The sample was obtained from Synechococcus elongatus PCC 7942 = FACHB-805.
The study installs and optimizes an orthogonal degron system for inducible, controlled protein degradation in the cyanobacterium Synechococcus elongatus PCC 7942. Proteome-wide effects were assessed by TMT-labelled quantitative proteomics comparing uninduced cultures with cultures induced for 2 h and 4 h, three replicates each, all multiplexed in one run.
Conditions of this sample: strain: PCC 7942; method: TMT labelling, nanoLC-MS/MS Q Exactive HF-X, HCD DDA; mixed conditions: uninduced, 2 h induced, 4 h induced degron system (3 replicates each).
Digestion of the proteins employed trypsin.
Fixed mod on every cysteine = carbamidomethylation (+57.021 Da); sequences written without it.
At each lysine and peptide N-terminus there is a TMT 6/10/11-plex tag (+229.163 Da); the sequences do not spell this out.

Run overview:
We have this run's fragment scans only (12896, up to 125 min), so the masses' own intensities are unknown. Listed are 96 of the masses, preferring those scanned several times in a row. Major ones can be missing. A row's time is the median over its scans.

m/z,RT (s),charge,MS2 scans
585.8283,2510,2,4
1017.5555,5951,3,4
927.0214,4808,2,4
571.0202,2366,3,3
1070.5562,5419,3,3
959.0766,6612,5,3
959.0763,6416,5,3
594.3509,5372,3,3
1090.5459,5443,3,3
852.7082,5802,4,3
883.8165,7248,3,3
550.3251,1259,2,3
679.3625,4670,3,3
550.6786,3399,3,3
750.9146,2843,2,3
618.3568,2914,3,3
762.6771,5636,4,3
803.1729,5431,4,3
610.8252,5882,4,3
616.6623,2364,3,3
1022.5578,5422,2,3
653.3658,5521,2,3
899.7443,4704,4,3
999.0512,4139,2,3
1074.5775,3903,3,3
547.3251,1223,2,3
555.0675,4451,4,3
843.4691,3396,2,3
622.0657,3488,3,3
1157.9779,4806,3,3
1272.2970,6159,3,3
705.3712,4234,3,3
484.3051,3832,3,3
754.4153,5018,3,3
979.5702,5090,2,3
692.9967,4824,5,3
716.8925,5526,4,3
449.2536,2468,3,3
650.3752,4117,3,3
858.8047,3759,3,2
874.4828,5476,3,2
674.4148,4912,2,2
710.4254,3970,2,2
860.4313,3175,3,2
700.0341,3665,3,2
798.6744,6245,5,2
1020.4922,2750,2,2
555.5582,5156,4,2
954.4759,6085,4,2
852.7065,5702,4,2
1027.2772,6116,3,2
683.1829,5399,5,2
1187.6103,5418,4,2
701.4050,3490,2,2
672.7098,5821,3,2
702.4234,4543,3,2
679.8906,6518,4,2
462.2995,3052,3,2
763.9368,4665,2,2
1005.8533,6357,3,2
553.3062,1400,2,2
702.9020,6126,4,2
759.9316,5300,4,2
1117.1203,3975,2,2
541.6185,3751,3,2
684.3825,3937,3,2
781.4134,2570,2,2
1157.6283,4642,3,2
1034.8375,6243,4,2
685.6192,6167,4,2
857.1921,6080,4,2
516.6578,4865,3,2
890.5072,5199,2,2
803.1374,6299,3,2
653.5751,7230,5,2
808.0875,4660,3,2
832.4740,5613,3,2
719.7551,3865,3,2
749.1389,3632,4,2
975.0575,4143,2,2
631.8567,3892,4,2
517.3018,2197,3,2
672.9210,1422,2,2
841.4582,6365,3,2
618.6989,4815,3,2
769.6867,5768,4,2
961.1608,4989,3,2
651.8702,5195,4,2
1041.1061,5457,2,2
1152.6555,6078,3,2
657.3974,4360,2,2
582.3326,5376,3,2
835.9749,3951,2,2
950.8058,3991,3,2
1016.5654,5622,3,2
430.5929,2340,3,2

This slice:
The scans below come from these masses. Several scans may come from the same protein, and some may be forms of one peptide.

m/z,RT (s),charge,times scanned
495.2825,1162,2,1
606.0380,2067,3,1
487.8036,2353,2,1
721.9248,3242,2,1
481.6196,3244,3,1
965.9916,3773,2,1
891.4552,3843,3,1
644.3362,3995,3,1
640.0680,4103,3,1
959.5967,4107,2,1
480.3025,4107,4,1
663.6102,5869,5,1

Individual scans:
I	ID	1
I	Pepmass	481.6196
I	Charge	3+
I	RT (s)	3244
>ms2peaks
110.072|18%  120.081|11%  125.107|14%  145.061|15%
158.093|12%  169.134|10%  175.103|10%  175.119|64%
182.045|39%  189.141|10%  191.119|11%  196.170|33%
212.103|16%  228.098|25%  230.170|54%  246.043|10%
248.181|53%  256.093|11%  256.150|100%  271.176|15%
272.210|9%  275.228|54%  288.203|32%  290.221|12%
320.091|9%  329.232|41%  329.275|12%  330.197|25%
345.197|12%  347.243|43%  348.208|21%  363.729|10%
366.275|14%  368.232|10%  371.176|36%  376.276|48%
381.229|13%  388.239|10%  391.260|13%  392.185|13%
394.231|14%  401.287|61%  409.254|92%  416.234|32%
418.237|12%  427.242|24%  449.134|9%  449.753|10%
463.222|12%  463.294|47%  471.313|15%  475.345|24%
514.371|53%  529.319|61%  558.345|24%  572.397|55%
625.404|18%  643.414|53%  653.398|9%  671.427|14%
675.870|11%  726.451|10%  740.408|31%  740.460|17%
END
Assignment: DALPNMPVK, 99%
Fragment matches: 230.170 cleaved tag; 345.197 b1; 376.276 y1; 388.239 a2; 416.234 b2; 475.345 y2; 529.319 b3; 572.397 y3; 740.408 b5

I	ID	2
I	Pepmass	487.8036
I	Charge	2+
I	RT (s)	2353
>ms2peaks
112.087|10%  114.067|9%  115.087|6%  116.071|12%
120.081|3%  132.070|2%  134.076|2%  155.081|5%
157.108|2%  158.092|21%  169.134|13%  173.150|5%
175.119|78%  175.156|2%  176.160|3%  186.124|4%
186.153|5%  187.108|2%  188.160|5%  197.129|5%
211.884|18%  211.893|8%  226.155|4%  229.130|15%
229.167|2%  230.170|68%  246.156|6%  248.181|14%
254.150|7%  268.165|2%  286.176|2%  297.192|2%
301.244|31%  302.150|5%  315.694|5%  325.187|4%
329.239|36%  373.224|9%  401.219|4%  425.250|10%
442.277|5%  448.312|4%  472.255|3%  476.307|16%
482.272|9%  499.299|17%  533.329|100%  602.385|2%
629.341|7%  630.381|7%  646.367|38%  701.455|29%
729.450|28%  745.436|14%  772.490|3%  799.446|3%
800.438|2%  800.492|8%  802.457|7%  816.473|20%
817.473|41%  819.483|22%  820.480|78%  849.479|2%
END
Assignment: VFGPVAR, 99%
Fragment matches: 112.087 imm(R-NH3); 120.081 imm(F); 155.081 int. GP; 157.108 y1-H2O; 158.092 y1-NH3; 169.134 int. PV-CO; 175.119 y1; 197.129 int. PV; 229.130 y2-NH3; 230.170 cleaved tag; 246.156 y2; 254.150 int. GPV; 268.165 int. PVA; 301.244 a1; 302.150 int. FGP; 325.187 int. GPVA; 329.239 b1; 401.219 int. FGPV; 425.250 y4-NH3; 442.277 y4; 448.312 a2; 476.307 b2; 482.272 y5-NH3; 499.299 y5; 533.329 b3; 602.385 a4; 629.341 y6-NH3; 630.381 b4; 646.367 y6; 701.455 a5; 729.450 b5; 772.490 a6; 800.492 b6

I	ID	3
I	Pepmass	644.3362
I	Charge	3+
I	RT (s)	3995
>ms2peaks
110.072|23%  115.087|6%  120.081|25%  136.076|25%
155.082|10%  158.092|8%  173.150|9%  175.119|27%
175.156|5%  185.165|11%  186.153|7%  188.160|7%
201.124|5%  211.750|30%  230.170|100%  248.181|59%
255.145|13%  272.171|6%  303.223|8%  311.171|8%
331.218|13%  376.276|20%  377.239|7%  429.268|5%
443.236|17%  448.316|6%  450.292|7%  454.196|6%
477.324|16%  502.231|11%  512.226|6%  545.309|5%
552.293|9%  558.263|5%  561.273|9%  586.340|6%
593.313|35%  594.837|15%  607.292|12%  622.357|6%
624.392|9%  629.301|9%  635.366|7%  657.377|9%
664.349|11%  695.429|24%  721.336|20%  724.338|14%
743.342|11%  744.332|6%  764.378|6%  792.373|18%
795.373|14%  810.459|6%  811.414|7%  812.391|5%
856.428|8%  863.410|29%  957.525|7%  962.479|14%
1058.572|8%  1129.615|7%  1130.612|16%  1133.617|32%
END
Assignment: FDDNAAVIINADGNPR, 99%
Fragment matches: 120.081 imm(F); 158.092 y1-NH3; 175.119 y1; 230.170 cleaved tag; 255.145 y2-NH3; 272.171 y2; 377.239 b1; 443.236 y4; 558.263 y5; 607.292 b3; 629.301 y6; 721.336 b4; 743.342 y7; 764.378 a5; 792.373 b5; 856.428 y8; 863.410 b6; 962.479 b7
Further peaks fit a co-eluting peptide: TFDAFTK, 2+, precursor 644.37. Ions: 376.276 y1; 477.324 y2; 593.313 b3; 624.392 y3; 664.349 b4; 695.429 y4; 810.459 y5; 811.414 b5; 957.525 y6

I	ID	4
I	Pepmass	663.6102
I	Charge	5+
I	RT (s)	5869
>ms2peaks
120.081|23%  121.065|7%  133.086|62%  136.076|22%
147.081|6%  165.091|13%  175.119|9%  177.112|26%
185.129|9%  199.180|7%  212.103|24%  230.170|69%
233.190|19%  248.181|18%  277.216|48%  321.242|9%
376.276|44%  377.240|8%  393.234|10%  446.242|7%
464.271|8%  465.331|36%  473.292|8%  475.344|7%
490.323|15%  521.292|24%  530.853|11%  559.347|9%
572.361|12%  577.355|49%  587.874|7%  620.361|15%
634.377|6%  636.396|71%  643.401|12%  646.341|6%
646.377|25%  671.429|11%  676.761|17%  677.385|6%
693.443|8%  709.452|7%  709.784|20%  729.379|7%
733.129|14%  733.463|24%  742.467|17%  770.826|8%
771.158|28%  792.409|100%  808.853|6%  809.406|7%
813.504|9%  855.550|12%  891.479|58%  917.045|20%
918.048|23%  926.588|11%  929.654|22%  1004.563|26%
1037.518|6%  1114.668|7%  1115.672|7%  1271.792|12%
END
Assignment: YAGVGDVIIAVVKDALPNMPVKK, 98%
Fragment matches: 136.076 imm(Y); 185.129 int. IA; 212.103 int. PN; 230.170 cleaved tag; 376.276 y1; 393.234 b1; 464.271 b2; 465.331 y4++; 473.292 int. KD; 521.292 b3; 530.853 y5++; 572.361 int. VKD; 587.874 y6++; 620.361 b4; 636.396 y7++; 643.401 y11+++; 671.429 int. VVKD; 677.385 b5; 709.452 y13+++; 733.129 y14+++; 733.463 y14+++ isotope; 770.826 y15+++; 792.409 b6; 891.479 b7; 929.654 y4; 1004.563 b8; 1271.792 y7

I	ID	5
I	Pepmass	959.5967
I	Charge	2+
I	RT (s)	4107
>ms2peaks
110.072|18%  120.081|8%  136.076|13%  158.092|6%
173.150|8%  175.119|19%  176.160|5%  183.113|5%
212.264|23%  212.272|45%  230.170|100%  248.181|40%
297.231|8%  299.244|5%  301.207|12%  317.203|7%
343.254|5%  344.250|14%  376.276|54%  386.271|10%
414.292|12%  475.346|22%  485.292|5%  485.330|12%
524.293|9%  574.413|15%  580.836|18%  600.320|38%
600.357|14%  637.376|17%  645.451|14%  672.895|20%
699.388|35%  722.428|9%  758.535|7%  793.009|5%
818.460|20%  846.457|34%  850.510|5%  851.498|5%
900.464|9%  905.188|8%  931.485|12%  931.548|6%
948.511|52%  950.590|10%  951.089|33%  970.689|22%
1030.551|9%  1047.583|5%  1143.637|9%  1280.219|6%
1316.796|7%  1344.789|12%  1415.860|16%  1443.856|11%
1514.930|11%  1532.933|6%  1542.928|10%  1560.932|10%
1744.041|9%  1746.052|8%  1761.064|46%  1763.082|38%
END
Assignment: RYAGVGDVIIAVVK, 99%
Fragment matches: 136.076 imm(Y); 230.170 cleaved tag; 376.276 y1; 386.271 b1; 475.346 y2; 524.293 b8++; 574.413 y3; 580.836 b9++; 637.376 b10++; 645.451 y4; 672.895 b11++; 722.428 b12++; 758.535 y5; 931.485 b7-NH3; 948.511 b7; 950.590 prec-H2O++; 951.089 prec-NH3++; 970.689 y7; 1030.551 b8-NH3; 1047.583 b8; 1143.637 b9-NH3; 1316.796 a11; 1344.789 b11; 1415.860 a12; 1443.856 b12; 1514.930 y13-H2O; 1532.933 y13; 1542.928 b13

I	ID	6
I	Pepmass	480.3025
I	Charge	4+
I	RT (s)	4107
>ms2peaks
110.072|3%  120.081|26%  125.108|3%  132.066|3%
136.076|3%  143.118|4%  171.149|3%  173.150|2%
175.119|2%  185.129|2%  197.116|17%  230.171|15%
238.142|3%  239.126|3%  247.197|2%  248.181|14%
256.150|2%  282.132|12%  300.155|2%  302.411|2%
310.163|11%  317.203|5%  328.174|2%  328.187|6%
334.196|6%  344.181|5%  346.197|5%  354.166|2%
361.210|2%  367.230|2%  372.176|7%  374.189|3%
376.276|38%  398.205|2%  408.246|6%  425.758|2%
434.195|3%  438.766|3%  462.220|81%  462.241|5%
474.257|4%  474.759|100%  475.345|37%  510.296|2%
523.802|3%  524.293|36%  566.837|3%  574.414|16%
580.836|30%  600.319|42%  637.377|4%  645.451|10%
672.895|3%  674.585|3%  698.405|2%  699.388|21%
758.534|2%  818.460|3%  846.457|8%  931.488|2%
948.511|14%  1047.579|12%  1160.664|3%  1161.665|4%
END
Same neutral mass as scan 5, at another charge and at about the same time. Shared peaks include that scan's b9++, b10++, b11++, y1, y2, y3, y4 and y5.
Assignment: RYAGVGDVIIAVVK, 99%
Fragment matches: 136.076 imm(Y); 185.129 int. IA; 230.171 cleaved tag; 328.187 int. DVI; 376.276 y1; 474.759 b7++; 475.345 y2; 524.293 b8++; 574.414 y3; 580.836 b9++; 637.377 b10++; 645.451 y4; 672.895 b11++; 758.534 y5; 931.488 b7-NH3; 948.511 b7; 1047.579 b8; 1160.664 b9; 1161.665 b9 isotope

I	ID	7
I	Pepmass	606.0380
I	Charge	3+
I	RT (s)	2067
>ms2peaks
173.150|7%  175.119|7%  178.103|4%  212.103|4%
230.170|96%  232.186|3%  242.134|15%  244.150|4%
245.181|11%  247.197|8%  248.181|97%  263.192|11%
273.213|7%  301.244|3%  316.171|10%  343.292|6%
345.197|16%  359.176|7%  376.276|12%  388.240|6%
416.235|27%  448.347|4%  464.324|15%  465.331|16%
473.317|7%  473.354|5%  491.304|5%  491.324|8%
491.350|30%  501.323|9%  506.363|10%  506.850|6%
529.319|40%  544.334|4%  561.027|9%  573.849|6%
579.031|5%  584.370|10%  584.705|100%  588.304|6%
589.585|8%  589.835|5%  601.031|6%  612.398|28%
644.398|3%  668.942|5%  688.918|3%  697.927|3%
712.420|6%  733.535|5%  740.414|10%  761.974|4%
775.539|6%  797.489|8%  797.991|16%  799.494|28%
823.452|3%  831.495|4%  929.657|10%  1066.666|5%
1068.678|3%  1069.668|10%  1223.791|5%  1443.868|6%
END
Compared with scan 1, the neutral mass is about 373.26 Da heavier. Shared peaks include scan 1's b1, b2, b3, b5 and y1.
Assignment: DALPNM(ox)PVKK, 99%
Fragment matches: 230.170 cleaved tag; 345.197 b1; 376.276 y1; 388.240 a2; 416.235 b2; 465.331 y4++; 491.304 y9+++; 501.323 a3; 529.319 b3; 584.705 prec-CH4SO+++; 612.398 y7-CH4SO++; 644.398 y7++; 712.420 a5; 733.535 y2; 740.414 b5; 823.452 b6-CH4SO; 929.657 y4; 1223.791 y7-CH4SO

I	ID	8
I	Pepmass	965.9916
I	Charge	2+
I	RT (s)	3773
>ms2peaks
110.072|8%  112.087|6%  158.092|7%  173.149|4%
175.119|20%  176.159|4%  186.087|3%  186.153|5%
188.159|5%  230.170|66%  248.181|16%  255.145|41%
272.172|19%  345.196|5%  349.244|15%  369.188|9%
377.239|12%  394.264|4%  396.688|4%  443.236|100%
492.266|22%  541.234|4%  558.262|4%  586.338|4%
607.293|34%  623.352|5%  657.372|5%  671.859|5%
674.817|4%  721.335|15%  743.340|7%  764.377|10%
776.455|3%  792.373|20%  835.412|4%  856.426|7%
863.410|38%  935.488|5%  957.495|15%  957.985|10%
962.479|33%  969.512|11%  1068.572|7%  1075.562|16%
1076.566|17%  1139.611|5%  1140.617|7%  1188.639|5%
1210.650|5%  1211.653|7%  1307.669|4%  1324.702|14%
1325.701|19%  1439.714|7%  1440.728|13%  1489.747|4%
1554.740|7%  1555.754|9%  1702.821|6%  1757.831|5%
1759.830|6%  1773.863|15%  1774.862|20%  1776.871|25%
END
Same neutral mass as scan 3, in a different charge state, but 4 min earlier. Shared peaks include that scan's b6, b7, y1, y2, y4, y5, y7 and y8.
Assignment: FDDNAAVIINADGNPR, 99%
Fragment matches: 112.087 imm(R-NH3); 158.092 y1-NH3; 175.119 y1; 186.087 int. NA; 230.170 cleaved tag; 255.145 y2-NH3; 272.172 y2; 349.244 a1; 369.188 y3-NH3; 377.239 b1; 443.236 y4; 492.266 b2; 541.234 y5-NH3; 558.262 y5; 607.293 b3; 721.335 b4; 743.340 y7; 764.377 a5; 792.373 b5; 835.412 a6; 856.426 y8; 863.410 b6; 962.479 b7; 969.512 y9; 1068.572 y10; 1075.562 b8; 1076.566 b8 isotope; 1139.611 y11; 1140.617 y11 isotope; 1188.639 b9; 1210.650 y12; 1211.653 y12 isotope; 1307.669 y13-NH3; 1324.702 y13; 1325.701 y13 isotope; 1439.714 y14; 1554.740 y15; 1555.754 y15 isotope

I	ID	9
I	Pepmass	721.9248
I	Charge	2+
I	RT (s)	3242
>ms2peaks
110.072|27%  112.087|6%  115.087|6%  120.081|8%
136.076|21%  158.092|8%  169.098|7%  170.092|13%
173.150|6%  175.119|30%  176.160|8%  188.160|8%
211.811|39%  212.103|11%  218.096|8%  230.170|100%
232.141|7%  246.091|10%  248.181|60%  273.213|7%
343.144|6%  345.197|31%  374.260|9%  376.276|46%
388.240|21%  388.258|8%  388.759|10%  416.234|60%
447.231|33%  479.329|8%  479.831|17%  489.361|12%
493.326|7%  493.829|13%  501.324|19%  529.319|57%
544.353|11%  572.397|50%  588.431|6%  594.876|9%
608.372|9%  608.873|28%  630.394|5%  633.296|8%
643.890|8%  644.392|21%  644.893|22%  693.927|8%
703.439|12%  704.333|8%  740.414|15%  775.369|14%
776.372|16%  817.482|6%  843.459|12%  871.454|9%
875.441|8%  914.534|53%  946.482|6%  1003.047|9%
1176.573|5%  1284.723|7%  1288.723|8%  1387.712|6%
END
Same neutral mass as scan 1, at another charge and at about the same time. Recurring here: that scan's b1, b2, b3, b5, y1 and y3.
Assignment: DALPNMPVK, 99%
Fragment matches: 230.170 cleaved tag; 343.144 int. PNM; 345.197 b1; 376.276 y1; 388.240 a2; 416.234 b2; 501.324 a3; 529.319 b3; 572.397 y3; 703.439 y4; 740.414 b5; 817.482 y5; 843.459 a6; 871.454 b6; 914.534 y6
Further peaks fit a co-eluting peptide: SKTPLTEAVAAADSQGR, 3+, precursor 720.74. Ions: 175.119 y1; 232.141 y2; 447.231 y4; 633.296 y6; 704.333 y7; 775.369 y8

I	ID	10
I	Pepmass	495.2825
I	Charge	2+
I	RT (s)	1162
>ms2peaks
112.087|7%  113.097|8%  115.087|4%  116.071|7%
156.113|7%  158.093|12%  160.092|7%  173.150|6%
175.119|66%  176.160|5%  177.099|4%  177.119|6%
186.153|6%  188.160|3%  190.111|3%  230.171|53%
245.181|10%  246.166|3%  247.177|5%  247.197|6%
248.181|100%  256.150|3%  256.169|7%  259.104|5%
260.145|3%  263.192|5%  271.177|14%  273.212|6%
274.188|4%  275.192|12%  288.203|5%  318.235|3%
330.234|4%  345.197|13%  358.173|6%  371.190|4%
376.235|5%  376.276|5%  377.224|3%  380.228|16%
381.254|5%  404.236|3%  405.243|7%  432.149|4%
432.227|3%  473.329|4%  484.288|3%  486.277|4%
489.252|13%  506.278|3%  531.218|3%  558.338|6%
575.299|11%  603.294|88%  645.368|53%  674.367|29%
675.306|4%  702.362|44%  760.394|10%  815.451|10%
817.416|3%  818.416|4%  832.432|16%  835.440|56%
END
Assignment: DSGNVIR, 99%
Fragment matches: 112.087 imm(R-NH3); 158.093 y1-NH3; 175.119 y1; 230.171 cleaved tag; 259.104 int. SGN; 271.177 y2-NH3; 288.203 y2; 345.197 b1; 358.173 int. SGNV; 404.236 a2; 432.227 b2; 484.288 y4-NH3; 486.277 prec-H2O++; 489.252 b3; 558.338 y5; 575.299 a4; 603.294 b4; 645.368 y6; 674.367 a5; 702.362 b5; 815.451 b6

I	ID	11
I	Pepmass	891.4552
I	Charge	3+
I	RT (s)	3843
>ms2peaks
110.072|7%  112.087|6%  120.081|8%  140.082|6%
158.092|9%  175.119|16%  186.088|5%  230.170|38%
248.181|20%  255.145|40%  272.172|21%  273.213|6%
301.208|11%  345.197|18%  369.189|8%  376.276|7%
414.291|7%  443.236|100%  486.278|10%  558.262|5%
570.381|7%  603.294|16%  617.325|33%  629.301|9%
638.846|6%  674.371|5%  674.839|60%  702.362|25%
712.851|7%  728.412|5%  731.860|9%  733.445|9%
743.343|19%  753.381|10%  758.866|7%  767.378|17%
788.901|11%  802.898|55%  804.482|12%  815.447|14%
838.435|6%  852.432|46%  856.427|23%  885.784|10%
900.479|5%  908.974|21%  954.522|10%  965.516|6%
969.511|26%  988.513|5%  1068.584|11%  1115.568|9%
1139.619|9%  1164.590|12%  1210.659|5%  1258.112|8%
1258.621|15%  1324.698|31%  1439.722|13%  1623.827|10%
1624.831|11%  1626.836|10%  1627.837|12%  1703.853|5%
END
Compared with scan 3, this peptide measures about 741.36 Da heavier. Recurring here: scan 3's y1, y2, y4, y5, y6, y7 and y8. Shifted by that mass: that scan's b7 to 1703.853 (b14 here).
Assignment: DSGNVIRFDDNAAVIINADGNPR, 99%
Fragment matches: 112.087 imm(R-NH3); 120.081 imm(F); 158.092 y1-NH3; 175.119 y1; 186.088 int. NA; 230.170 cleaved tag; 255.145 y2-NH3; 272.172 y2; 345.197 b1; 369.189 y3-NH3; 443.236 y4; 486.278 b7++; 558.262 y5; 603.294 b4; 617.325 b9++; 629.301 y6; 674.371 a5; 674.839 b10++; 702.362 b5; 731.860 b11++; 743.343 y7; 758.866 b12-NH3++; 767.378 b12++; 802.898 b13++; 815.447 b6; 852.432 b14++; 856.427 y8; 885.784 prec-NH3+++; 908.974 b15++; 954.522 b7-NH3; 965.516 b16++; 969.511 y9; 1068.584 y10; 1115.568 b19++; 1139.619 y11; 1164.590 y22++; 1210.659 y12; 1324.698 y13; 1439.722 y14; 1703.853 b14

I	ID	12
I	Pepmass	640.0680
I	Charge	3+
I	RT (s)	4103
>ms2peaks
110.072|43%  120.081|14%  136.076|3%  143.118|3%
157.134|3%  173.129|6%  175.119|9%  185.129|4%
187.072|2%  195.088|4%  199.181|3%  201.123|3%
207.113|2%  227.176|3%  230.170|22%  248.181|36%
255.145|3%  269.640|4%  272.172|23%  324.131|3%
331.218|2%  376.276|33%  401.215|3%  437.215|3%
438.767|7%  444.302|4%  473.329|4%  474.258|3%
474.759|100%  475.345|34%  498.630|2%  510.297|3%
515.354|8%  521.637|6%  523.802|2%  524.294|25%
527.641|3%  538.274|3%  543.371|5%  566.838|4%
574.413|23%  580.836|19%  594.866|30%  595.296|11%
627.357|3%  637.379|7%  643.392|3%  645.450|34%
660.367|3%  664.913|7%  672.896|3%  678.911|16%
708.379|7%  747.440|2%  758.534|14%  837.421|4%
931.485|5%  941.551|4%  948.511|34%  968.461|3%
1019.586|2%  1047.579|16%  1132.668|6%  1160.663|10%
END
Same neutral mass as scan 6, in a different charge state and at about the same time. Shared peaks include that scan's b9++, b10++, b11++, y1, y2, y3, y4 and y5.
Assignment: RYAGVGDVIIAVVK, 99%
Fragment matches: 136.076 imm(Y); 157.134 int. IA-CO; 185.129 int. IA; 199.181 int. II-CO; 227.176 int. II; 230.170 cleaved tag; 376.276 y1; 474.759 b7++; 475.345 y2; 524.294 b8++; 574.413 y3; 580.836 b9++; 637.379 b10++; 645.450 y4; 660.367 b4-NH3; 672.896 b11++; 758.534 y5; 931.485 b7-NH3; 948.511 b7; 1019.586 a8; 1047.579 b8; 1132.668 a9; 1160.663 b9

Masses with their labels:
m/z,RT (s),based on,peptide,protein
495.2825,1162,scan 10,DSGNVIR,rplN
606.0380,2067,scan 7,DALPNM(ox)PVKK,rplN
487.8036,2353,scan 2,VFGPVAR,rplN
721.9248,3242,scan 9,DALPNMPVK,rplN
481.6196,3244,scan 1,DALPNMPVK,rplN
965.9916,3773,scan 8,FDDNAAVIINADGNPR,rplN
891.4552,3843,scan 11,DSGNVIRFDDNAAVIINADGNPR,rplN
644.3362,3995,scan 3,FDDNAAVIINADGNPR,rplN
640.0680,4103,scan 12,RYAGVGDVIIAVVK,rplN
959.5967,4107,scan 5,RYAGVGDVIIAVVK,rplN
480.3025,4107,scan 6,RYAGVGDVIIAVVK,rplN
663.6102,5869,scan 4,YAGVGDVIIAVVKDALPNMPVKK,rplN

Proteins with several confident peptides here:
- Scans 1, 2, 3, 4, 5, 6, 7, 8, 9, 10, 11 and 12: 8 peptides of Large ribosomal subunit protein uL14 (rplN, Q31L17). These scans cover residues 30-53, 71-93 and 97-103 of its 121 residues.